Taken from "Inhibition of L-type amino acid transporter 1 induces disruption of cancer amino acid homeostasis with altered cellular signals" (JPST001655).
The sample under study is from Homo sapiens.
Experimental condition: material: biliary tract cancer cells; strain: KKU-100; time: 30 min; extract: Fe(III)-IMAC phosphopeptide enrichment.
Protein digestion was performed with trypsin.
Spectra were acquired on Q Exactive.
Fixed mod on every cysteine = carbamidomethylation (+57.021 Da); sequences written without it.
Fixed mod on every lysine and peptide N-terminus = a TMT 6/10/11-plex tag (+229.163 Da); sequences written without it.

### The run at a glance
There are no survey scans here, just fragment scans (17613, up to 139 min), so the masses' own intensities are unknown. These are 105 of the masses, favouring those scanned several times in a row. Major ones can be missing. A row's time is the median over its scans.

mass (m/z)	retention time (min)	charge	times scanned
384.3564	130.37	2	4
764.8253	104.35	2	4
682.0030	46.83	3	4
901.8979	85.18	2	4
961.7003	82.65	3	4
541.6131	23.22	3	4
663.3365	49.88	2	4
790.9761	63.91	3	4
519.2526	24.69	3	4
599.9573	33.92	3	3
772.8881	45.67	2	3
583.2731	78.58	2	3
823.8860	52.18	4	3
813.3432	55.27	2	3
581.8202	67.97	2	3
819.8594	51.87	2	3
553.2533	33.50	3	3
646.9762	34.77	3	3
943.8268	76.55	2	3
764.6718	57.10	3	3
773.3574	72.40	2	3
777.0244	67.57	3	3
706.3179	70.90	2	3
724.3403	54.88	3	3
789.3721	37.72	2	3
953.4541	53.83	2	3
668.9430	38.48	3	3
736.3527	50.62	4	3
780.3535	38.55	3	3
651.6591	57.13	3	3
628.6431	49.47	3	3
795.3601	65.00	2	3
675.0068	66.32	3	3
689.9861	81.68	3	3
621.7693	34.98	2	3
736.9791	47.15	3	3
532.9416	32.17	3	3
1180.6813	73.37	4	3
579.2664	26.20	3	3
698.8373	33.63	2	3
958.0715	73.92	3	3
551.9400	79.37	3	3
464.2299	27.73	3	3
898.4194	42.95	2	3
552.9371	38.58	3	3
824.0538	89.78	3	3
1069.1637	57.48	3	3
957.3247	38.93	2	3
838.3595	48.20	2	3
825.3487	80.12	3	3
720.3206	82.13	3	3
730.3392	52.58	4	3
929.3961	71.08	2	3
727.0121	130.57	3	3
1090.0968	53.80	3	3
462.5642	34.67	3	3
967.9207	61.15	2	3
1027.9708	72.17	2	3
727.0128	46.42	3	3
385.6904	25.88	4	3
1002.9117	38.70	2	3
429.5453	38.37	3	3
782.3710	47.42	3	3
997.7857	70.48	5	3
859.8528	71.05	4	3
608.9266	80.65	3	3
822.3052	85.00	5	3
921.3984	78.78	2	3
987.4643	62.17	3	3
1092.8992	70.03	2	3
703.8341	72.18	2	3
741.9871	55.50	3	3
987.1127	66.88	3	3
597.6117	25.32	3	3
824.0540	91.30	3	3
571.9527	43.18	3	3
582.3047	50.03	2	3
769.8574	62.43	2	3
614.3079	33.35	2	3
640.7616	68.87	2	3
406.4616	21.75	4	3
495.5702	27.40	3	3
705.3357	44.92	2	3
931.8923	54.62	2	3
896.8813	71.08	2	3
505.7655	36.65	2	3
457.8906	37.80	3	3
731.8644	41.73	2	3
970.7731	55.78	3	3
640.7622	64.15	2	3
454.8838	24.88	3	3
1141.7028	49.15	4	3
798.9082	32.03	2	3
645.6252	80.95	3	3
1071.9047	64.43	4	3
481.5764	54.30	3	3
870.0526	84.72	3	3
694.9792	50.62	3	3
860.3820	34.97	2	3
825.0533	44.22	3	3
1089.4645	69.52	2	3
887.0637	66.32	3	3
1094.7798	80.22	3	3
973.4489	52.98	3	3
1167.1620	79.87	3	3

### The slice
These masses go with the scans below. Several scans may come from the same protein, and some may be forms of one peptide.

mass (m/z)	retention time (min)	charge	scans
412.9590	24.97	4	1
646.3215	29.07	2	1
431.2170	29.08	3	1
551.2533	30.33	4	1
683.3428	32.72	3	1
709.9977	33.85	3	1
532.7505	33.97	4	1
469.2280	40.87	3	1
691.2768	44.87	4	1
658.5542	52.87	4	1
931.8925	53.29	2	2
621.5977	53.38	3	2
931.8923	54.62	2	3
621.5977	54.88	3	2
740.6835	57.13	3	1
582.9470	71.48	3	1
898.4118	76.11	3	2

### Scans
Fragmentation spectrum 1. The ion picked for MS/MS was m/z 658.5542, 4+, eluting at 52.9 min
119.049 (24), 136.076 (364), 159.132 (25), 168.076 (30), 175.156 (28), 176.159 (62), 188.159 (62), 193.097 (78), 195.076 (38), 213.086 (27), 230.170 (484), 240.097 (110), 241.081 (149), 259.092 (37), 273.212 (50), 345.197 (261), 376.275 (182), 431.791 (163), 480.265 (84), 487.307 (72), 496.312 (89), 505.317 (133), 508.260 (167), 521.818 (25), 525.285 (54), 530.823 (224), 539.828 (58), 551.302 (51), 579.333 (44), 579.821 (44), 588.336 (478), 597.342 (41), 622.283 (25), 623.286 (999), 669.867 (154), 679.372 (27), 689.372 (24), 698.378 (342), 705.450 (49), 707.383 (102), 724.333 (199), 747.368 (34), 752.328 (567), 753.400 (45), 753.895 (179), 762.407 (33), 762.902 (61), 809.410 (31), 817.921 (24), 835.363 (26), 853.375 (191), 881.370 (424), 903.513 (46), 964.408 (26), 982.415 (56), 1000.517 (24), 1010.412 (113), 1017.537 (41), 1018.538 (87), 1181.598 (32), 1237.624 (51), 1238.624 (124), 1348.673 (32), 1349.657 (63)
Peak labels:
* 376.28 = y1
* 505.32 = y2
* 431.79 = y3^2
* 496.31 = y4^2
* 747.37 = y8^2
* 345.20 = b1
* 508.26 = b2
* 623.29 = b3
* 752.33 = b4
* 881.37 = b5
* 1010.41 = b6
* 487.31 = y2-H2O
* 530.82 = y5-H3PO4^2
* 588.34 = y6-H3PO4^2
* 669.87 = y7-H3PO4^2
* 698.38 = y8-H3PO4^2
* 762.41 = y9-H3PO4^2
* 480.27 = a2
* 724.33 = a4
* 853.38 = a5
* 982.42 = a6
* 241.08 = internal-EE-H2O
* 259.09 = internal-EE
* 136.08 = immonium Y
* 230.17 = whole tag
Suggested sequence: DYDEEEQGYDS(ph)EKEK
How sure: firm, 99%
Protein: Serine/arginine-rich splicing factor 11 (SRSF11, Q05519)

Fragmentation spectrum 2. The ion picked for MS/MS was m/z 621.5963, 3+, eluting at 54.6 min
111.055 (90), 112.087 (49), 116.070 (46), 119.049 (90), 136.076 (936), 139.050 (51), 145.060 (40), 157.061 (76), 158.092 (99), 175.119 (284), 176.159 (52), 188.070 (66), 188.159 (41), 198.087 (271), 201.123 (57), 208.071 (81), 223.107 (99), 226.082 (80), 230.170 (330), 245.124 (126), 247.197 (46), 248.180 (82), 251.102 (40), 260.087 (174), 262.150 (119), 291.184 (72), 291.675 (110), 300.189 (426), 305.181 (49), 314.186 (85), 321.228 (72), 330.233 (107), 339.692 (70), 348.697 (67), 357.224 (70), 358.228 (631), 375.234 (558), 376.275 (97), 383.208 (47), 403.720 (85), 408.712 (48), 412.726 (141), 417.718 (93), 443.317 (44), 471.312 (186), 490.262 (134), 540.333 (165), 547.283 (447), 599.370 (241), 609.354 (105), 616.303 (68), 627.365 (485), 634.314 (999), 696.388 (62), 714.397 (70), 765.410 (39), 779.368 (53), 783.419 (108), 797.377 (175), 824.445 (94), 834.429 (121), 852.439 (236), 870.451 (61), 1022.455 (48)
Peak labels:
* 175.12 = y1
* 262.15 = y2
* 375.23 = y3
* 490.26 = y4
* 547.28 = y5
* 634.31 = y6
* 797.38 = y7
* 358.23 = b1
* 471.31 = b2
* 158.09 = y1-NH3
* 245.12 = y2-NH3
* 357.22 = y3-H2O
* 616.30 = y6-H2O
* 779.37 = y7-H2O
* 540.33 = b3-H3PO4
* 627.37 = b4-H3PO4
* 714.40 = b5-H3PO4
* 330.23 = a1
* 443.32 = a2
* 145.06 = internal-SG
* 201.12 = internal-IS
* 223.11 = internal-YS-CO
* 251.10 = internal-YS
* 260.09 = internal-SGD
* 112.09 = immonium R-NH3
* 136.08 = immonium Y
* 230.17 = whole tag
Suggested sequence: QLS(ph)SSSS(ph)YSGDISR
How sure: tentative, 50%
Also possible: QLS(ph)SSS(ph)SYSGDISR (speculative, 30%); QLSS(ph)SSS(ph)YSGDISR (speculative, 10%); QLSS(ph)SS(ph)SYSGDISR (speculative, 5%)
Same sequence; the site is what is uncertain.
Protein: Multidrug resistance-associated protein 1 (ABCC1, P33527)

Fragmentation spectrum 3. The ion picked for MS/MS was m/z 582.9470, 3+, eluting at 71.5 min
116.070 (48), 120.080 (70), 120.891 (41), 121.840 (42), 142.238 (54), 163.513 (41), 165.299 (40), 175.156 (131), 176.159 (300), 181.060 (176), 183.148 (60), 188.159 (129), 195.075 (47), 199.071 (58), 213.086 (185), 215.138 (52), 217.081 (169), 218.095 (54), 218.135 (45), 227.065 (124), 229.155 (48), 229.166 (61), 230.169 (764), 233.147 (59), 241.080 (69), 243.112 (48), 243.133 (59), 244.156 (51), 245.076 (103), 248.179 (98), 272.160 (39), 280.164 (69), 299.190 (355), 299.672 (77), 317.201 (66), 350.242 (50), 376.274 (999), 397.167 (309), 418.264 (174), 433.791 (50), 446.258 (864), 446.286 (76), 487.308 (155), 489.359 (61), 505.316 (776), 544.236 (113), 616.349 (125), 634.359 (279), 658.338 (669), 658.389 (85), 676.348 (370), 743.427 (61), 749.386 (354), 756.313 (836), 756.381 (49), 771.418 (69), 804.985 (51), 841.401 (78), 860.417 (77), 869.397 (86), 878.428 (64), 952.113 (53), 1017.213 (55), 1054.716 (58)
Peak labels:
* 376.27 = y1
* 505.32 = y2
* 634.36 = y3
* 749.39 = y4
* 878.43 = y5
* 397.17 = b1
* 544.24 = b2
* 756.31 = b4
* 869.40 = b5
* 487.31 = y2-H2O
* 244.16 = y2-H2O^2
* 616.35 = y3-H2O
* 860.42 = y5-H2O
* 446.26 = b2-H3PO4
* 658.34 = b4-H3PO4
* 771.42 = b5-H3PO4
* 841.40 = a5
* 213.09 = internal-PD
* 215.14 = internal-IE-CO
* 217.08 = internal-ED-CO
* 227.07 = internal-ED-H2O
* 243.13 = internal-IE
* 245.08 = internal-ED
* 120.08 = immonium F
* 230.17 = whole tag
Suggested sequence: S(ph)FPDIEDEEK
How sure: firm, 99%
Protein: Zinc finger protein 318 (ZNF318, Q5VUA4)

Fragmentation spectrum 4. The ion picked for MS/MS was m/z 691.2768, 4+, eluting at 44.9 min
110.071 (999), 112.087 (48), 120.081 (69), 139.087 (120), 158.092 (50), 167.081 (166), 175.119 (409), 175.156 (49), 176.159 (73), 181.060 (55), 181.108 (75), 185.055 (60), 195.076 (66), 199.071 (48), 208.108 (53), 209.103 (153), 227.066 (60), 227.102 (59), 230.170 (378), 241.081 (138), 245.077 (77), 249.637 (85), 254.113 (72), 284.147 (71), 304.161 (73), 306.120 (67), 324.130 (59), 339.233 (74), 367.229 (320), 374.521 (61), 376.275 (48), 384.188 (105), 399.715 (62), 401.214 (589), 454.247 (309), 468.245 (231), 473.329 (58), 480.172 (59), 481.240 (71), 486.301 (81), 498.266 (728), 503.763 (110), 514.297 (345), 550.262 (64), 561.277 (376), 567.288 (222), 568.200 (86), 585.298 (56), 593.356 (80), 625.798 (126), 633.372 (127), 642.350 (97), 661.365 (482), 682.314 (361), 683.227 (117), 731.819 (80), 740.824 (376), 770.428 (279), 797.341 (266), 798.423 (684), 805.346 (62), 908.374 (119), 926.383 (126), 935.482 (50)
Peak labels:
* 175.12 = y1
* 304.16 = y2
* 401.21 = y3
* 498.27 = y4
* 249.64 = y4^2
* 367.23 = b1
* 514.30 = b2
* 661.37 = b3
* 798.42 = b4
* 399.72 = b4^2
* 935.48 = b5
* 468.25 = b5^2
* 503.76 = b6^2
* 561.28 = b7^2
* 374.52 = b7^3
* 625.80 = b8^2
* 740.82 = b10^2
* 805.35 = b11^2
* 158.09 = y1-NH3
* 384.19 = y3-NH3
* 481.24 = y4-NH3
* 567.29 = y5-H3PO4
* 284.15 = y5-H3PO4^2
* 324.13 = y5-H2O^2
* 682.31 = y6-H3PO4
* 797.34 = y7-H3PO4
* 926.38 = y8-H3PO4
* 568.20 = y9-H2O^2
* 731.82 = b10-H2O^2
* 339.23 = a1
* 486.30 = a2
* 633.37 = a3
* 770.43 = a4
* 181.11 = internal-HA-CO
* 209.10 = internal-HA
* 227.07 = internal-DE-H2O
* 227.10 = internal-PE
* 245.08 = internal-DE
* 110.07 = immonium H
* 112.09 = immonium R-NH3
* 120.08 = immonium F
* 230.17 = whole tag
Suggested sequence: HFFHHADEDDEEEDDS(ph)PPER
How sure: firm, 99%
Protein: Inositol hexakisphosphate and diphosphoinositol-pentakisphosphate kinase 2 (PPIP5K2, O43314)

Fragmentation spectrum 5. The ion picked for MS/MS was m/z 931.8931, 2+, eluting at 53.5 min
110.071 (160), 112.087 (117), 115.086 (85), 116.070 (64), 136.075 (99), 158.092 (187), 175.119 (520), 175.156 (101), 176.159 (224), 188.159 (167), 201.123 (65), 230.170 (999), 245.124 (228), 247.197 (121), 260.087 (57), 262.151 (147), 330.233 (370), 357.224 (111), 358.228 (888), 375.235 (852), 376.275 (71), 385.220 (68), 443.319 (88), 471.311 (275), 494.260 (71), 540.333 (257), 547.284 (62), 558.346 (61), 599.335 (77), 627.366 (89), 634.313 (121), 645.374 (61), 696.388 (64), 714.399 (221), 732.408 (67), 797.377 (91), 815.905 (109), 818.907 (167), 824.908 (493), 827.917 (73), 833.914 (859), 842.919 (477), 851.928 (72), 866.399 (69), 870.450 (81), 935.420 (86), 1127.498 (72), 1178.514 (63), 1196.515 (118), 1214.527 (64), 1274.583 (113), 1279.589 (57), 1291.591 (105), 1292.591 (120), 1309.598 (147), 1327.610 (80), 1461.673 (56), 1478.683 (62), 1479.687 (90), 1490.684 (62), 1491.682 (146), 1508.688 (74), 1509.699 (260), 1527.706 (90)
Peak labels:
* 175.12 = y1
* 262.15 = y2
* 375.24 = y3
* 547.28 = y5
* 634.31 = y6
* 797.38 = y7
* 358.23 = b1
* 471.31 = b2
* 558.35 = b3
* 645.37 = b4
* 732.41 = b5
* 158.09 = y1-NH3
* 245.12 = y2-NH3
* 357.22 = y3-H2O
* 866.40 = y8-H3PO4
* 540.33 = b3-H2O
* 627.37 = b4-H2O
* 714.40 = b5-H2O
* 330.23 = a1
* 443.32 = a2
* 201.12 = internal-LS
* 260.09 = internal-SGD
* 112.09 = immonium R-NH3
* 136.08 = immonium Y
* 230.17 = whole tag
Suggested sequence: QLSSSS(ph)S(ph)YSGDISR
How sure: fair, 75%
Also possible: QLSSS(ph)SS(ph)YSGDISR (speculative, 10%); QLS(ph)SSSS(ph)YSGDISR (speculative, 5%)
Same sequence; the site is what is uncertain.
Protein: Multidrug resistance-associated protein 1 (ABCC1, P33527)

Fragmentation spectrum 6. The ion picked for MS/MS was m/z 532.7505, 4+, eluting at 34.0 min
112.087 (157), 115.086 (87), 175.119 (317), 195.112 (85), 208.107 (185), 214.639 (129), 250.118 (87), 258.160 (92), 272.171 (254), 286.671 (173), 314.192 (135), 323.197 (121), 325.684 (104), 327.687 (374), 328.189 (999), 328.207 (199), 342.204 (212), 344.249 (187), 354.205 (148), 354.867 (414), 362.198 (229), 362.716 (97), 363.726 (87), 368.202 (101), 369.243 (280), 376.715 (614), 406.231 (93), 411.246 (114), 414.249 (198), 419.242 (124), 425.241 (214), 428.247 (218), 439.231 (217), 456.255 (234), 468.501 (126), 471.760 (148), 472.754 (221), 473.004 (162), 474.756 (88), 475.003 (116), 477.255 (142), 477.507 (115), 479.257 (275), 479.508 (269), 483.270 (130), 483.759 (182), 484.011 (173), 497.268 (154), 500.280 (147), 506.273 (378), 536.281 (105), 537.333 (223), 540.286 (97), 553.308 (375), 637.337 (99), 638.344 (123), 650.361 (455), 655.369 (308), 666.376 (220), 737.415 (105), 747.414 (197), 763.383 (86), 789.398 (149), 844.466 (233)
Peak labels:
* 175.12 = y1
* 272.17 = y2
* 214.64 = y3^2
* 327.69 = y5^2
* 342.20 = b4^2
* 428.25 = b6^2
* 471.76 = b7^2
* 411.25 = y3-NH3
* 540.29 = y4-NH3
* 637.34 = y5-NH3
* 362.20 = y6-H3PO4^2
* 537.33 = b3-NH3
* 666.38 = b4-NH3
* 737.42 = b5-NH3
* 419.24 = b6-H2O^2
* 506.27 = b8-H3PO4^2
* 112.09 = immonium R-NH3
Suggested sequence: RPAEATSS(ph)PTS(ph)PERPR
How sure: fair, 80%
Also possible: RPAEATS(ph)SPTS(ph)PERPR (speculative, 10%); RPAEAT(ph)SSPTS(ph)PERPR (speculative, 5%)
Same sequence; the site is what is uncertain.
Protein: Multiple myeloma tumor-associated protein 2 (MMTAG2, Q9BU76)

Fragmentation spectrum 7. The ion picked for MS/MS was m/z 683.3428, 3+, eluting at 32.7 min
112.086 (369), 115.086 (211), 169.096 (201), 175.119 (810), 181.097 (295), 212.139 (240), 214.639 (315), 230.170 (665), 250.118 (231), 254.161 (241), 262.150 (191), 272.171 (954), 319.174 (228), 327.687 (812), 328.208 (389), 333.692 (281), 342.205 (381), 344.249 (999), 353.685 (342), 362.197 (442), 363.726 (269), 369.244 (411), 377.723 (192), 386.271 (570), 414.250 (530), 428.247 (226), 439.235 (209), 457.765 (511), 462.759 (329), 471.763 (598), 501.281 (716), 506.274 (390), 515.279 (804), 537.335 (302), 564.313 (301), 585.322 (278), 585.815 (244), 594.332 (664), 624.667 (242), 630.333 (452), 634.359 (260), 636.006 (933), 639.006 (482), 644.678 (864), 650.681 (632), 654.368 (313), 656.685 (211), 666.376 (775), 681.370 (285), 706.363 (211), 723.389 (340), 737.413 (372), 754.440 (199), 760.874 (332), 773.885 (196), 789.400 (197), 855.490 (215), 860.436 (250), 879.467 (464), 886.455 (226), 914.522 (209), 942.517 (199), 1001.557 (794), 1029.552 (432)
Peak labels:
* 175.12 = y1
* 272.17 = y2
* 214.64 = y3^2
* 654.37 = y5
* 327.69 = y5^2
* 386.27 = b1
* 342.21 = b4^2
* 754.44 = b5
* 377.72 = b5^2
* 855.49 = b6
* 428.25 = b6^2
* 942.52 = b7
* 471.76 = b7^2
* 1029.55 = b8
* 515.28 = b8^2
* 254.16 = y2-H2O
* 319.17 = y5-NH3^2
* 723.39 = y6-H3PO4
* 362.20 = y6-H3PO4^2
* 537.34 = b3-NH3
* 666.38 = b4-NH3
* 333.69 = b4-NH3^2
* 737.41 = b5-NH3
* 462.76 = b7-H2O^2
* 506.27 = b8-H2O^2
* 914.52 = a7
* 1001.56 = a8
* 650.68 = p-H3PO4^3
* 169.10 = internal-PA
* 112.09 = immonium R-NH3
* 230.17 = whole tag
Suggested sequence: RPAEATSSPTS(ph)PERPR
How sure: good, 95%
Protein: Multiple myeloma tumor-associated protein 2 (MMTAG2, Q9BU76)

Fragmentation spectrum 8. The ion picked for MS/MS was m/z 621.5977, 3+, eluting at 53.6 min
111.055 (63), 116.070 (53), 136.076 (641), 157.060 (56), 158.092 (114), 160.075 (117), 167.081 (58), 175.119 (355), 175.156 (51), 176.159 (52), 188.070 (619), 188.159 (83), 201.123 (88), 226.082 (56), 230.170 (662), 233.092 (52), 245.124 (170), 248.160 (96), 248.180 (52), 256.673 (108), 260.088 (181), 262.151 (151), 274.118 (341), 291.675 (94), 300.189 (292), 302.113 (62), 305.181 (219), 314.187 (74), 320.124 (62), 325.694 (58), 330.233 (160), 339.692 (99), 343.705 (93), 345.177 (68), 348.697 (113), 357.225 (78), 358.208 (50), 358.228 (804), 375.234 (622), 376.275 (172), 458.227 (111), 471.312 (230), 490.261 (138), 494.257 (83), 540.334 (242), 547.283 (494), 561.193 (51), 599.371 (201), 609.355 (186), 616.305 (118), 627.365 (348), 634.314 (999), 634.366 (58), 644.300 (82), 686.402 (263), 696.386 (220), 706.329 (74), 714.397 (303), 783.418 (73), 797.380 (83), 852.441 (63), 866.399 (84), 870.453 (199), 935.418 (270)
Peak labels:
* 175.12 = y1
* 262.15 = y2
* 375.23 = y3
* 490.26 = y4
* 547.28 = y5
* 634.31 = y6
* 797.38 = y7
* 358.23 = b1
* 471.31 = b2
* 158.09 = y1-NH3
* 245.12 = y2-NH3
* 357.23 = y3-H2O
* 358.21 = y3-NH3
* 616.31 = y6-H2O
* 866.40 = y8-H3PO4
* 540.33 = b3-H3PO4
* 627.37 = b4-H3PO4
* 714.40 = b5-H3PO4
* 330.23 = a1
* 201.12 = internal-IS
* 260.09 = internal-SGD
* 136.08 = immonium Y
* 230.17 = whole tag
Suggested sequence: QLS(ph)SSSS(ph)YSGDISR
How sure: fair, 65%
Also possible: QLS(ph)SSS(ph)SYSGDISR (speculative, 20%); QLSS(ph)SSS(ph)YSGDISR (speculative, 10%)
Same sequence; the site is what is uncertain.
Protein: Multidrug resistance-associated protein 1 (ABCC1, P33527)

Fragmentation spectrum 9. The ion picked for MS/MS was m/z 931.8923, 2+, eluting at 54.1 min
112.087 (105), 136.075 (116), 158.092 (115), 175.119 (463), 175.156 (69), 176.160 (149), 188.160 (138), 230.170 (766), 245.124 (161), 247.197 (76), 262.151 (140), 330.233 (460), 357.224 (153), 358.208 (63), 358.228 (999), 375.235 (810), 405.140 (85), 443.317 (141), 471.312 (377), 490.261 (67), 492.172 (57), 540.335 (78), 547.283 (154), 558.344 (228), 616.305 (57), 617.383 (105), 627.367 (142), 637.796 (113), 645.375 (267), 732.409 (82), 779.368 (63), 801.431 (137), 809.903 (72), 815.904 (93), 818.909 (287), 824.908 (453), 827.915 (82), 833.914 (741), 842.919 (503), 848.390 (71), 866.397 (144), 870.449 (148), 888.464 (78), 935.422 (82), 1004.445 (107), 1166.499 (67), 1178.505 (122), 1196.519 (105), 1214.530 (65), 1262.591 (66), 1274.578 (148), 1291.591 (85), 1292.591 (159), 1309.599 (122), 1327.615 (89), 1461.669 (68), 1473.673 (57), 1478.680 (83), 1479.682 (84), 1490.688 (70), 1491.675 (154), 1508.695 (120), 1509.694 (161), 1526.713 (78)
Peak labels:
* 175.12 = y1
* 262.15 = y2
* 375.24 = y3
* 490.26 = y4
* 547.28 = y5
* 358.23 = b1
* 471.31 = b2
* 558.34 = b3
* 645.38 = b4
* 732.41 = b5
* 158.09 = y1-NH3
* 245.12 = y2-NH3
* 357.22 = y3-H2O
* 358.21 = y3-NH3
* 616.31 = y6-H3PO4
* 779.37 = y7-H3PO4
* 866.40 = y8-H3PO4
* 540.34 = b3-H2O
* 627.37 = b4-H2O
* 801.43 = b6-H3PO4
* 888.46 = b7-H3PO4
* 330.23 = a1
* 443.32 = a2
* 617.38 = a4
* 112.09 = immonium R-NH3
* 136.08 = immonium Y
* 230.17 = whole tag
Suggested sequence: QLSSSS(ph)SYS(ph)GDISR
How sure: good, 90%
Protein: Multidrug resistance-associated protein 1 (ABCC1, P33527)

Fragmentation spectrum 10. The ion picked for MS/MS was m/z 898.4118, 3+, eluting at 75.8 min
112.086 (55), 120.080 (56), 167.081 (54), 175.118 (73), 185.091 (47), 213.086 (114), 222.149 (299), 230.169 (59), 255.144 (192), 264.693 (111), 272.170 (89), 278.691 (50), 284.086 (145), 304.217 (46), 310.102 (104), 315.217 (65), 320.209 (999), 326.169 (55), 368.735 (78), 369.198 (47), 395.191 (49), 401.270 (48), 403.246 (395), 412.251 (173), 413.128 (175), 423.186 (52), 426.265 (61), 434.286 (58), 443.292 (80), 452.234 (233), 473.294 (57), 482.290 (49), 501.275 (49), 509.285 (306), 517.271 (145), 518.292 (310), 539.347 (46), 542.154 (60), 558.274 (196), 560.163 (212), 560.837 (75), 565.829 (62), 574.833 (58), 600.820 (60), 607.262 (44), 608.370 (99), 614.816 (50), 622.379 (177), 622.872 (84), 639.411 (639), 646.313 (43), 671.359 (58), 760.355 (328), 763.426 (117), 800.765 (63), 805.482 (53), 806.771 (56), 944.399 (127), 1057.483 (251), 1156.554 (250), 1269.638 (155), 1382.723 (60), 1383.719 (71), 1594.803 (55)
Peak labels:
* 175.12 = y1
* 272.17 = y2
* 517.27 = y5
* 646.31 = y6
* 760.36 = y7
* 443.29 = b2
* 222.15 = b2^2
* 278.69 = b3^2
* 369.20 = b4^2
* 607.26 = b8^2
* 255.14 = y2-NH3
* 944.40 = y9-H3PO4
* 1057.48 = y10-H3PO4
* 1156.55 = y11-H3PO4
* 1269.64 = y12-H3PO4
* 1382.72 = y13-H3PO4
* 1594.80 = y15-H3PO4
* 426.27 = b2-NH3
* 539.35 = b3-NH3
* 639.41 = b4-H3PO4
* 320.21 = b4-H3PO4^2
* 368.74 = b5-H3PO4^2
* 452.23 = b6-H3PO4^2
* 558.27 = b8-H3PO4^2
* 614.82 = b9-H3PO4^2
* 671.36 = b10-H3PO4^2
* 167.08 = internal-SP-H2O
* 185.09 = internal-SP
* 213.09 = internal-PD
* 326.17 = internal-PDI
* 112.09 = immonium R-NH3
* 230.17 = whole tag
* 1383.72 = y13-H3PO4 13C
Suggested sequence: GRLT(ph)PS(ph)PDIIVLS(ph)DNEASSPR
How sure: firm, 99%
Protein: Transcriptional repressor p66-beta (GATAD2B, Q8WXI9)

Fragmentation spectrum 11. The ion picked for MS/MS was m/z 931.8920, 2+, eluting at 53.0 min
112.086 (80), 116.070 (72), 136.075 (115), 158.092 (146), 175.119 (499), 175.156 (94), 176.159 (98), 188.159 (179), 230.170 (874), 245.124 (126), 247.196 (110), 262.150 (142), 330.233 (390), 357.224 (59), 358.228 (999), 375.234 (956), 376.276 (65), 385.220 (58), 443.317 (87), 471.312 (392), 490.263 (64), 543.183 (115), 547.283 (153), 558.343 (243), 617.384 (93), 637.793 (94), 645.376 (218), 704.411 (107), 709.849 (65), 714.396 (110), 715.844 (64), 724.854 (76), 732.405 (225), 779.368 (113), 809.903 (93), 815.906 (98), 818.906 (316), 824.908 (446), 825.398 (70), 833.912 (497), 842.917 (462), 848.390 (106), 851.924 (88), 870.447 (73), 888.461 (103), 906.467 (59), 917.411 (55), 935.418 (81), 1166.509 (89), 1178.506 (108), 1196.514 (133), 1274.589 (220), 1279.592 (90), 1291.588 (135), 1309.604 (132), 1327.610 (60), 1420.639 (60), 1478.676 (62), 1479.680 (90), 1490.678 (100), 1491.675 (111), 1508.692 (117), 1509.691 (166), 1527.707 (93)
Peak labels:
* 175.12 = y1
* 262.15 = y2
* 375.23 = y3
* 490.26 = y4
* 547.28 = y5
* 358.23 = b1
* 471.31 = b2
* 558.34 = b3
* 645.38 = b4
* 732.41 = b5
* 158.09 = y1-NH3
* 245.12 = y2-NH3
* 357.22 = y3-H2O
* 779.37 = y7-H3PO4
* 714.40 = b5-H2O
* 888.46 = b7-H3PO4
* 330.23 = a1
* 443.32 = a2
* 617.38 = a4
* 704.41 = a5
* 112.09 = immonium R-NH3
* 136.08 = immonium Y
* 230.17 = whole tag
Suggested sequence: QLSSSSS(ph)YS(ph)GDISR
How sure: tentative, 45%
Also possible: QLSSSS(ph)SYS(ph)GDISR (speculative, 25%); QLSSSSSY(ph)S(ph)GDISR (speculative, 20%)
Same sequence; the site is what is uncertain.
Protein: Multidrug resistance-associated protein 1 (ABCC1, P33527)

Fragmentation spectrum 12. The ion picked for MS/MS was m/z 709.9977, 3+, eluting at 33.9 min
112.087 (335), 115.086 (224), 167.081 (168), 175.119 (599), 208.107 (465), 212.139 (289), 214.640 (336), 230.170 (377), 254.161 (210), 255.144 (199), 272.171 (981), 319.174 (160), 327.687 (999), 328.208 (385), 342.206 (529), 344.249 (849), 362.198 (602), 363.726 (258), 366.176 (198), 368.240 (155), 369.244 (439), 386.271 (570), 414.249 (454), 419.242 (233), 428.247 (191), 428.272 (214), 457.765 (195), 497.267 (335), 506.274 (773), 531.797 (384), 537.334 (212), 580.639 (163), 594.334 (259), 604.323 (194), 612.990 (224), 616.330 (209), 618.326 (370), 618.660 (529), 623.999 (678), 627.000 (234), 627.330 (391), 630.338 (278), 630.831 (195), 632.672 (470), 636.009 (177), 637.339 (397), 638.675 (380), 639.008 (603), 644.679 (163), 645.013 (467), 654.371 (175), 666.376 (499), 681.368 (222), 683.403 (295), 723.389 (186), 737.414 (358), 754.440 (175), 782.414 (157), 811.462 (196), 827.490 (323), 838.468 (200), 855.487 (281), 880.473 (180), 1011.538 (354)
Compared with scan 7, this peptide measures about 79.96 Da heavier. Shared peaks include that scan's b5, b6, b6^2, y1, y2, y3^2, y5 and y5^2.
Peak labels:
* 175.12 = y1
* 272.17 = y2
* 428.27 = y3
* 214.64 = y3^2
* 654.37 = y5
* 327.69 = y5^2
* 386.27 = b1
* 683.40 = b4
* 342.21 = b4^2
* 754.44 = b5
* 855.49 = b6
* 428.25 = b6^2
* 254.16 = y2-H2O
* 255.14 = y2-NH3
* 637.34 = y5-NH3
* 319.17 = y5-NH3^2
* 723.39 = y6-H3PO4
* 362.20 = y6-H3PO4^2
* 537.33 = b3-NH3
* 666.38 = b4-NH3
* 737.41 = b5-NH3
* 838.47 = b6-NH3
* 419.24 = b6-H2O^2
* 1011.54 = b8-H3PO4
* 506.27 = b8-H3PO4^2
* 827.49 = a6
* 112.09 = immonium R-NH3
* 230.17 = whole tag
Suggested sequence: RPAEATSS(ph)PTS(ph)PERPR
How sure: good, 90%
Protein: Multiple myeloma tumor-associated protein 2 (MMTAG2, Q9BU76)

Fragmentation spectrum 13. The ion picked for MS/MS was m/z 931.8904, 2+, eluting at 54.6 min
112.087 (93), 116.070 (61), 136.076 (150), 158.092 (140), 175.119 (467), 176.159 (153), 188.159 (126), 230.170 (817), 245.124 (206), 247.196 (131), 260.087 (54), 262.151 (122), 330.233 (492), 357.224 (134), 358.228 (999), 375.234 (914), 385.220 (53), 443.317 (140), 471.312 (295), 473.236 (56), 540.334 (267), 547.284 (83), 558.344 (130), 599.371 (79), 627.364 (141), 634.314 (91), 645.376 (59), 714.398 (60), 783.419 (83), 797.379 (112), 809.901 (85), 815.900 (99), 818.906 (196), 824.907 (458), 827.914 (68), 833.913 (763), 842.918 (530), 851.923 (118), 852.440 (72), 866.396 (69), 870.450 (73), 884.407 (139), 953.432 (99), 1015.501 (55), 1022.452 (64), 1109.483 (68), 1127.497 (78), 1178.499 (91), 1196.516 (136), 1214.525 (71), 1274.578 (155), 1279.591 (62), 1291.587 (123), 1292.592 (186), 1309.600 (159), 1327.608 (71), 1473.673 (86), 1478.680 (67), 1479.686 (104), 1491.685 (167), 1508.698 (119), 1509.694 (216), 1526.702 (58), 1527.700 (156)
Same precursor as scan 9. A modification may sit on another residue here, which would move the fragments between the two sites. The peaks in common include that scan's b1, b2, b3, b4, y1, y2, y3 and y5.
Peak labels:
* 175.12 = y1
* 262.15 = y2
* 375.23 = y3
* 547.28 = y5
* 634.31 = y6
* 797.38 = y7
* 884.41 = y8
* 358.23 = b1
* 471.31 = b2
* 558.34 = b3
* 645.38 = b4
* 158.09 = y1-NH3
* 245.12 = y2-NH3
* 357.22 = y3-H2O
* 473.24 = y4-NH3
* 866.40 = y8-H2O
* 953.43 = y9-H3PO4
* 540.33 = b3-H2O
* 627.36 = b4-H2O
* 714.40 = b5-H3PO4
* 330.23 = a1
* 443.32 = a2
* 260.09 = internal-SGD
* 112.09 = immonium R-NH3
* 136.08 = immonium Y
* 230.17 = whole tag
Suggested sequence: QLSSS(ph)S(ph)SYSGDISR
How sure: tentative, 60%
Also possible: QLS(ph)SSS(ph)SYSGDISR (speculative, 15%); QLSSS(ph)SS(ph)YSGDISR (speculative, 10%); QLSS(ph)SS(ph)SYSGDISR (speculative, 5%)
Same sequence; the site is what is uncertain.
Protein: Multidrug resistance-associated protein 1 (ABCC1, P33527)

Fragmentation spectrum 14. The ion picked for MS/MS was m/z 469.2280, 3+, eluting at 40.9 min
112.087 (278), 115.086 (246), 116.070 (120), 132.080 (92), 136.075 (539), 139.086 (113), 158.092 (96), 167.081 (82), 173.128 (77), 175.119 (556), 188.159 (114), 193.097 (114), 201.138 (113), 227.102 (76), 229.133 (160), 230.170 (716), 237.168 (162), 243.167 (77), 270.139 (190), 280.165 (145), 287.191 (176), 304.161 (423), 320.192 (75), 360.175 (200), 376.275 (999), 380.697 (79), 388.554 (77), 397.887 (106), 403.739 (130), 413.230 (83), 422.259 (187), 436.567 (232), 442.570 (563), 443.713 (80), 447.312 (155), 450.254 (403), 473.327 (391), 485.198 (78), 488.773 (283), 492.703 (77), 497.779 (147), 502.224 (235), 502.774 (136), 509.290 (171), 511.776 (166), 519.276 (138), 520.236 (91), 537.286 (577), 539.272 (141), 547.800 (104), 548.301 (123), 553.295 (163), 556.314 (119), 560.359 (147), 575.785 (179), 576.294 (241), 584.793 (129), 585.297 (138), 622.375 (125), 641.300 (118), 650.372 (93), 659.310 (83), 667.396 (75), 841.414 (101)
Peak labels:
* 175.12 = y1
* 304.16 = y2
* 287.19 = b1
* 450.25 = b2
* 537.29 = b3
* 650.37 = b4
* 403.74 = b5^2
* 158.09 = y1-NH3
* 502.22 = y4-H3PO4
* 519.28 = b3-H2O
* 502.77 = b7-H3PO4^2
* 422.26 = a2
* 509.29 = a3
* 622.38 = a4
* 436.57 = p-H3PO4^3
* 112.09 = immonium R-NH3
* 136.08 = immonium Y
* 230.17 = whole tag
Suggested sequence: GYSIRS(ph)EER
How sure: firm, 98%
Protein: Zinc finger protein 318 (ZNF318, Q5VUA4)

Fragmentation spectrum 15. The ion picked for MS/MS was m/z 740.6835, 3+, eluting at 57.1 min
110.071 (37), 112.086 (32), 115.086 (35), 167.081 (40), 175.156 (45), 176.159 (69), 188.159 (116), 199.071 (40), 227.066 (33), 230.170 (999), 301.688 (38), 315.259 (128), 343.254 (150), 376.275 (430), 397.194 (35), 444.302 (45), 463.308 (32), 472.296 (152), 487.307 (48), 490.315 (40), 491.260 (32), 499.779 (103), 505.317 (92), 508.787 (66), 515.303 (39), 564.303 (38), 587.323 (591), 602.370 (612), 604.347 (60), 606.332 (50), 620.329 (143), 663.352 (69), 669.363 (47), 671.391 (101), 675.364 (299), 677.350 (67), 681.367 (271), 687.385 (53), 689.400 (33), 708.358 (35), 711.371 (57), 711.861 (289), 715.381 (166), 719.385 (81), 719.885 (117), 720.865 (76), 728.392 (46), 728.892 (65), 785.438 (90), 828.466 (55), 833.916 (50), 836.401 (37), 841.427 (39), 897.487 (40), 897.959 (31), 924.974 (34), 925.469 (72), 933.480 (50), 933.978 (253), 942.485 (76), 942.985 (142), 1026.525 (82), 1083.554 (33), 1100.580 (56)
Peak labels:
* 376.28 = y1
* 505.32 = y2
* 602.37 = y3
* 301.69 = y3^2
* 343.25 = b1
* 472.30 = b2
* 587.32 = b3
* 715.38 = b4
* 828.47 = b5
* 487.31 = y2-H2O
* 671.39 = y4-H3PO4
* 785.44 = y5-H3PO4
* 499.78 = y7-H3PO4^2
* 564.30 = y8-H3PO4^2
* 897.49 = b6-H3PO4
* 1026.53 = b7-H3PO4
* 1083.55 = b8-H3PO4
* 620.33 = b9-H3PO4^2
* 677.35 = b10-H3PO4^2
* 315.26 = a1
* 444.30 = a2
* 687.39 = a4
* 112.09 = immonium R-NH3
* 230.17 = whole tag
Suggested sequence: LEDQLS(ph)EGRNS(ph)PEK
How sure: firm, 99%
Protein: Zinc finger protein 318 (ZNF318, Q5VUA4)

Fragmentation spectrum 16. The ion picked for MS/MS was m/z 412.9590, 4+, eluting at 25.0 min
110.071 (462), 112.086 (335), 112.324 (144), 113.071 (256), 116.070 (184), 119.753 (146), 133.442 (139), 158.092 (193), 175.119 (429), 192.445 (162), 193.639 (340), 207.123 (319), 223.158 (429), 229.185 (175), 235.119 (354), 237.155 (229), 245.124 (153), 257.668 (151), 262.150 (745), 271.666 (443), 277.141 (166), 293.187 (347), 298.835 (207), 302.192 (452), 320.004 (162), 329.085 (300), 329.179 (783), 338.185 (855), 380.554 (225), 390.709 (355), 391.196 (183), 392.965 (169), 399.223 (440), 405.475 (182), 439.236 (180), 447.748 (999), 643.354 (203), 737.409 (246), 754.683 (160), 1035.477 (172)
Peak labels:
* 175.12 = y1
* 262.15 = y2
* 391.20 = y3
* 399.22 = y6^2
* 447.75 = y7^2
* 298.84 = y7^3
* 193.64 = b1^2
* 237.16 = b2^2
* 158.09 = y1-NH3
* 245.12 = y2-NH3
* 643.35 = y5-NH3
* 390.71 = y6-NH3^2
* 439.24 = y7-NH3^2
* 271.67 = b3-H3PO4^2
* 329.18 = b4-H3PO4^2
* 207.12 = internal-PH-CO
* 235.12 = internal-PH
* 110.07 = immonium H
* 112.09 = immonium R-NH3
Suggested sequence: RSS(ph)DPHRLESR
How sure: fair, 80%
Also possible: RS(ph)SDPHRLESR (speculative, 20%)
Same sequence; the site is what is uncertain.
Protein: Zinc finger protein 318 (ZNF318, Q5VUA4)

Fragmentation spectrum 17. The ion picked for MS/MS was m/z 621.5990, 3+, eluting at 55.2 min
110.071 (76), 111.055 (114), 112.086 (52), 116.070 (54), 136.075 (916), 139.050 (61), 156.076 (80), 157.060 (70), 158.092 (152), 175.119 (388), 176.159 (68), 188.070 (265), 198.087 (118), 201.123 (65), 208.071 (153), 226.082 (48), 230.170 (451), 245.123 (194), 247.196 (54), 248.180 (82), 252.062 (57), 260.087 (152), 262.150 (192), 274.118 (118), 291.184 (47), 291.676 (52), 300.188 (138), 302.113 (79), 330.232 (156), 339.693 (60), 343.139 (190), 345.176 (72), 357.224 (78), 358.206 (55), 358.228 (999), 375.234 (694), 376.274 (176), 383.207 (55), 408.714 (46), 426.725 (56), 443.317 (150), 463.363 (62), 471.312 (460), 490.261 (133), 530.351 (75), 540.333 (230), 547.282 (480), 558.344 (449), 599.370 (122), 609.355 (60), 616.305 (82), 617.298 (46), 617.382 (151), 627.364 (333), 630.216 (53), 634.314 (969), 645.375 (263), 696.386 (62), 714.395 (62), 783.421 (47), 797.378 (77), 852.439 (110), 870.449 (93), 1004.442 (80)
Peak labels:
* 175.12 = y1
* 262.15 = y2
* 375.23 = y3
* 490.26 = y4
* 547.28 = y5
* 634.31 = y6
* 797.38 = y7
* 358.23 = b1
* 471.31 = b2
* 558.34 = b3
* 645.38 = b4
* 158.09 = y1-NH3
* 245.12 = y2-NH3
* 357.22 = y3-H2O
* 358.21 = y3-NH3
* 616.31 = y6-H2O
* 540.33 = b3-H2O
* 627.36 = b4-H2O
* 714.40 = b5-H3PO4
* 330.23 = a1
* 443.32 = a2
* 530.35 = a3
* 617.38 = a4
* 201.12 = internal-LS
* 260.09 = internal-SGD
* 112.09 = immonium R-NH3
* 136.08 = immonium Y
* 230.17 = whole tag
Suggested sequence: QLSSS(ph)S(ph)SYSGDISR
How sure: speculative, 35%
Also possible: QLSSS(ph)SS(ph)YSGDISR (speculative, 30%); QLSSSS(ph)S(ph)YSGDISR (speculative, 25%)
Same sequence; the site is what is uncertain.
Protein: Multidrug resistance-associated protein 1 (ABCC1, P33527)

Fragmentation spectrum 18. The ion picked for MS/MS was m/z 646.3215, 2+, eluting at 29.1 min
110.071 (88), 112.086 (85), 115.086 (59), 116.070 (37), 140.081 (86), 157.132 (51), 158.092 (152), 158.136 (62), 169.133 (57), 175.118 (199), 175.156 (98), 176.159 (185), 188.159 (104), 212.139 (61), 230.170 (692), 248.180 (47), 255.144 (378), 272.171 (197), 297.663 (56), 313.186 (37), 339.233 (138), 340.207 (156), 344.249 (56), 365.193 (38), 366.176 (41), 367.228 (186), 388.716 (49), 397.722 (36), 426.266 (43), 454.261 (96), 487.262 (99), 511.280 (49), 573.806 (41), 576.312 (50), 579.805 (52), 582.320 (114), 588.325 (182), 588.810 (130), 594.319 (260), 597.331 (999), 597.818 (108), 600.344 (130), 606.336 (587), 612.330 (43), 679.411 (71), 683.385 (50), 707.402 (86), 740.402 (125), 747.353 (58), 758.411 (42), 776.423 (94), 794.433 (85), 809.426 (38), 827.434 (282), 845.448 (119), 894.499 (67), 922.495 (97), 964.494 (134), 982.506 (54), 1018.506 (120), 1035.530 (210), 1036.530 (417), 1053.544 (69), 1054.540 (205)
Peak labels:
* 175.12 = y1
* 272.17 = y2
* 487.26 = y4
* 600.34 = y5
* 367.23 = b1
* 454.26 = b2
* 511.28 = b3
* 158.09 = y1-NH3
* 255.14 = y2-NH3
* 683.39 = y6-H3PO4
* 740.40 = y7-H3PO4
* 827.43 = y8-H3PO4
* 594.32 = b4-H3PO4
* 297.66 = b4-H3PO4^2
* 707.40 = b5-H3PO4
* 794.43 = b6-H3PO4
* 397.72 = b6-H3PO4^2
* 922.50 = b7-H3PO4
* 339.23 = a1
* 426.27 = a2
* 597.33 = p-H3PO4^2
* 110.07 = immonium H
* 112.09 = immonium R-NH3
* 230.17 = whole tag
Suggested sequence: HSGT(ph)ISQPR
How sure: firm, 98%
Protein: Bridge-like lipid transfer protein family member 2 (BLTP2, Q14667)

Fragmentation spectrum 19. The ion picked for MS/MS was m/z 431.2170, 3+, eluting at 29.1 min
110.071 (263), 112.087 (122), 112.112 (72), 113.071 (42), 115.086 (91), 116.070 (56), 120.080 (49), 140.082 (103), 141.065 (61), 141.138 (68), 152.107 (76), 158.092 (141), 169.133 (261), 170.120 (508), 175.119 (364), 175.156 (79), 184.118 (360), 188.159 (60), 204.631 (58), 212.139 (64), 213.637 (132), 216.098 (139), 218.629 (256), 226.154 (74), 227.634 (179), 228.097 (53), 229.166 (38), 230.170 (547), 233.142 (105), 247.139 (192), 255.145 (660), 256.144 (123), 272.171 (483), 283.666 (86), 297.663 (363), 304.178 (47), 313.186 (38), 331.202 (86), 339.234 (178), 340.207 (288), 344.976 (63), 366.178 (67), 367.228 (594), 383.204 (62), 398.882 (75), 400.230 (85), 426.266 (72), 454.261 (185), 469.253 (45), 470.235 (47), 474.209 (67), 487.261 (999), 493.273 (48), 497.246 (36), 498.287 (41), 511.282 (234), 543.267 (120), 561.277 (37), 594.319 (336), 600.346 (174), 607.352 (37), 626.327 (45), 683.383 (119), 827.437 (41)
The same neutral mass as scan 18, at another charge and at about the same time. Shared peaks include scan 18's b1, b2, b3, y1, y2, y4 and y5.
Peak labels:
* 175.12 = y1
* 272.17 = y2
* 400.23 = y3
* 487.26 = y4
* 600.35 = y5
* 367.23 = b1
* 184.12 = b1^2
* 454.26 = b2
* 227.63 = b2^2
* 511.28 = b3
* 256.14 = b3^2
* 158.09 = y1-NH3
* 255.15 = y2-NH3
* 383.20 = y3-NH3
* 469.25 = y4-H2O
* 470.24 = y4-NH3
* 683.38 = y6-H3PO4
* 827.44 = y8-H3PO4
* 218.63 = b2-H2O^2
* 493.27 = b3-H2O
* 247.14 = b3-H2O^2
* 594.32 = b4-H3PO4
* 297.66 = b4-H3PO4^2
* 339.23 = a1
* 426.27 = a2
* 216.10 = internal-SQ
* 110.07 = immonium H
* 112.09 = immonium R-NH3
* 230.17 = whole tag
Suggested sequence: HSGT(ph)ISQPR
How sure: firm, 99%
Protein: Bridge-like lipid transfer protein family member 2 (BLTP2, Q14667)

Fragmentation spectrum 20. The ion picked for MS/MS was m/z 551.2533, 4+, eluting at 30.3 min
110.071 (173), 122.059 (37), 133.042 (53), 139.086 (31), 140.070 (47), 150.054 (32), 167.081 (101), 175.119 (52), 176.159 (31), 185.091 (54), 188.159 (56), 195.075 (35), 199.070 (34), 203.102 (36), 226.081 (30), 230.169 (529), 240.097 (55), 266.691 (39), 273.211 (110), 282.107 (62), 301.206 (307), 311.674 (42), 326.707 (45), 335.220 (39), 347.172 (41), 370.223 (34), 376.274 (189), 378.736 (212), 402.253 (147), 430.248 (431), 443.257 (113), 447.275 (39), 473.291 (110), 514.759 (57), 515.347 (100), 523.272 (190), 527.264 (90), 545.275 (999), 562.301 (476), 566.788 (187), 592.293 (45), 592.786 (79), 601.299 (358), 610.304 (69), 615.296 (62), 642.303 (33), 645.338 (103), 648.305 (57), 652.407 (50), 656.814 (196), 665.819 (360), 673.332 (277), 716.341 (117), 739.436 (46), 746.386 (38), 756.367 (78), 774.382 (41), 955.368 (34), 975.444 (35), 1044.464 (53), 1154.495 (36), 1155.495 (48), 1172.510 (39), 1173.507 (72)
Peak labels:
* 376.27 = y1
* 266.69 = y2^2
* 335.22 = y3^2
* 378.74 = y4^2
* 443.26 = y5^2
* 523.27 = y6^2
* 566.79 = y7^2
* 301.21 = b1
* 430.25 = b2
* 545.28 = b3
* 673.33 = b4
* 774.38 = b5
* 515.35 = y2-NH3
* 652.41 = y3-NH3
* 326.71 = y3-NH3^2
* 739.44 = y4-NH3
* 370.22 = y4-NH3^2
* 514.76 = y6-NH3^2
* 601.30 = y8-H3PO4^2
* 665.82 = y9-H3PO4^2
* 716.34 = y10-H3PO4^2
* 527.26 = b3-H2O
* 756.37 = b5-H2O
* 273.21 = a1
* 402.25 = a2
* 645.34 = a4
* 746.39 = a5
* 110.07 = immonium H
* 133.04 = immonium C(cam)
* 230.17 = whole tag
Suggested sequence: AEDQTES(ph)SCESHRK
How sure: good, 90%
Also possible: AEDQTESS(ph)CESHRK (speculative, 5%)
Same sequence; the site is what is uncertain.
Protein: Multiple myeloma tumor-associated protein 2 (MMTAG2, Q9BU76)

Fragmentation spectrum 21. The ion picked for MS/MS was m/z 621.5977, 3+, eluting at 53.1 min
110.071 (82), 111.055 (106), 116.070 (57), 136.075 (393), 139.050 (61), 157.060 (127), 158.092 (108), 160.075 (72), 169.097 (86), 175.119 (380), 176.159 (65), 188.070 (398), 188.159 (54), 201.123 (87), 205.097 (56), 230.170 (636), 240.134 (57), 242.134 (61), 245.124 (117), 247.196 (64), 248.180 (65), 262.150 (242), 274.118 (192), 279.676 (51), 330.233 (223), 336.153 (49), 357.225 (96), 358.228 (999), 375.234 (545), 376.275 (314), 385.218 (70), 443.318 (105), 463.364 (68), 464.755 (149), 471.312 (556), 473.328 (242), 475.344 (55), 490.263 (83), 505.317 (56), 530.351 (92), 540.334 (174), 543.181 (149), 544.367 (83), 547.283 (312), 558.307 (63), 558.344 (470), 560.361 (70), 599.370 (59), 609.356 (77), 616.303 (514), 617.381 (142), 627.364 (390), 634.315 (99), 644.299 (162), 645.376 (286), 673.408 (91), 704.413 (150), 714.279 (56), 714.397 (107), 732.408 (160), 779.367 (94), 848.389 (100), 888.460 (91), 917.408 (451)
The same neutral mass as scan 9, in a different charge state. A modification may sit on another residue here, which would move the fragments between the two sites. Recurring here: that scan's b3, b4, b5, y1, y2, y3, y4 and y5.
Peak labels:
* 175.12 = y1
* 262.15 = y2
* 375.23 = y3
* 490.26 = y4
* 547.28 = y5
* 714.28 = y6
* 358.23 = b1
* 471.31 = b2
* 558.34 = b3
* 645.38 = b4
* 732.41 = b5
* 158.09 = y1-NH3
* 245.12 = y2-NH3
* 357.23 = y3-H2O
* 616.30 = y6-H3PO4
* 779.37 = y7-H3PO4
* 540.33 = b3-H2O
* 627.36 = b4-H2O
* 714.40 = b5-H2O
* 888.46 = b7-H3PO4
* 330.23 = a1
* 443.32 = a2
* 530.35 = a3
* 617.38 = a4
* 704.41 = a5
* 201.12 = internal-LS
* 136.08 = immonium Y
* 230.17 = whole tag
Suggested sequence: QLSSSSS(ph)YS(ph)GDISR
How sure: tentative, 55%
Also possible: QLSSSS(ph)SYS(ph)GDISR (tentative, 40%)
Same sequence; the site is what is uncertain.
Protein: Multidrug resistance-associated protein 1 (ABCC1, P33527)

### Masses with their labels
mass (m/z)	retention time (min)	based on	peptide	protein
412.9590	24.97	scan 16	RSS(ph)DPHRLESR (site uncertain)	ZNF318
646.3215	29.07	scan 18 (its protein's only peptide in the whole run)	HSGT(ph)ISQPR	BLTP2 (rests on one peptide)
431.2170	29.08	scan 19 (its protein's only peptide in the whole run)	HSGT(ph)ISQPR	BLTP2 (rests on one peptide)
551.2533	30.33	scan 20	AEDQTES(ph)SCESHRK (site uncertain)	MMTAG2
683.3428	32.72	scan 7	RPAEATSSPTS(ph)PERPR	MMTAG2
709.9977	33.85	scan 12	RPAEATSS(ph)PTS(ph)PERPR	MMTAG2
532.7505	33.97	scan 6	RPAEATSS(ph)PTS(ph)PERPR (site uncertain)	MMTAG2
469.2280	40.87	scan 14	GYSIRS(ph)EER	ZNF318
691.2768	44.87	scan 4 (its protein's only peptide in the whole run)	HFFHHADEDDEEEDDS(ph)PPER	PPIP5K2 (rests on one peptide)
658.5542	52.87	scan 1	DYDEEEQGYDS(ph)EKEK	SRSF11
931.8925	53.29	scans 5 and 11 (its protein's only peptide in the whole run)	QLSSSS(ph)S(ph)YSGDISR (site uncertain)	ABCC1 (rests on one peptide)
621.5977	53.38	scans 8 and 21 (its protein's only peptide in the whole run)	QLS(ph)SSSS(ph)YSGDISR (site uncertain)	ABCC1 (rests on one peptide)
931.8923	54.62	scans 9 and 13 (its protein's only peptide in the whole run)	QLSSSS(ph)SYS(ph)GDISR	ABCC1 (rests on one peptide)
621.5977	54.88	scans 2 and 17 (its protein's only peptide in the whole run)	QLS(ph)SSSS(ph)YSGDISR (site uncertain)	ABCC1 (rests on one peptide)
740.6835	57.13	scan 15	LEDQLS(ph)EGRNS(ph)PEK	ZNF318
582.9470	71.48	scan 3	S(ph)FPDIEDEEK	ZNF318
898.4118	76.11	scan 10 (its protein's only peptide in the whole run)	GRLT(ph)PS(ph)PDIIVLS(ph)DNEASSPR	GATAD2B (rests on one peptide)

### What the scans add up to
- Scans 3, 14, 15 and 16: 4 peptides of Zinc finger protein 318 (ZNF318, Q5VUA4). These scans cover residues 259-267, 527-536, 669-679 and 1233-1246 of its 2279 residues.
- Scans 6, 7, 12 and 20: 2 peptides of Multiple myeloma tumor-associated protein 2 (MMTAG2, Q9BU76). These scans cover residues 171-184 and 210-225 of its 263 residues.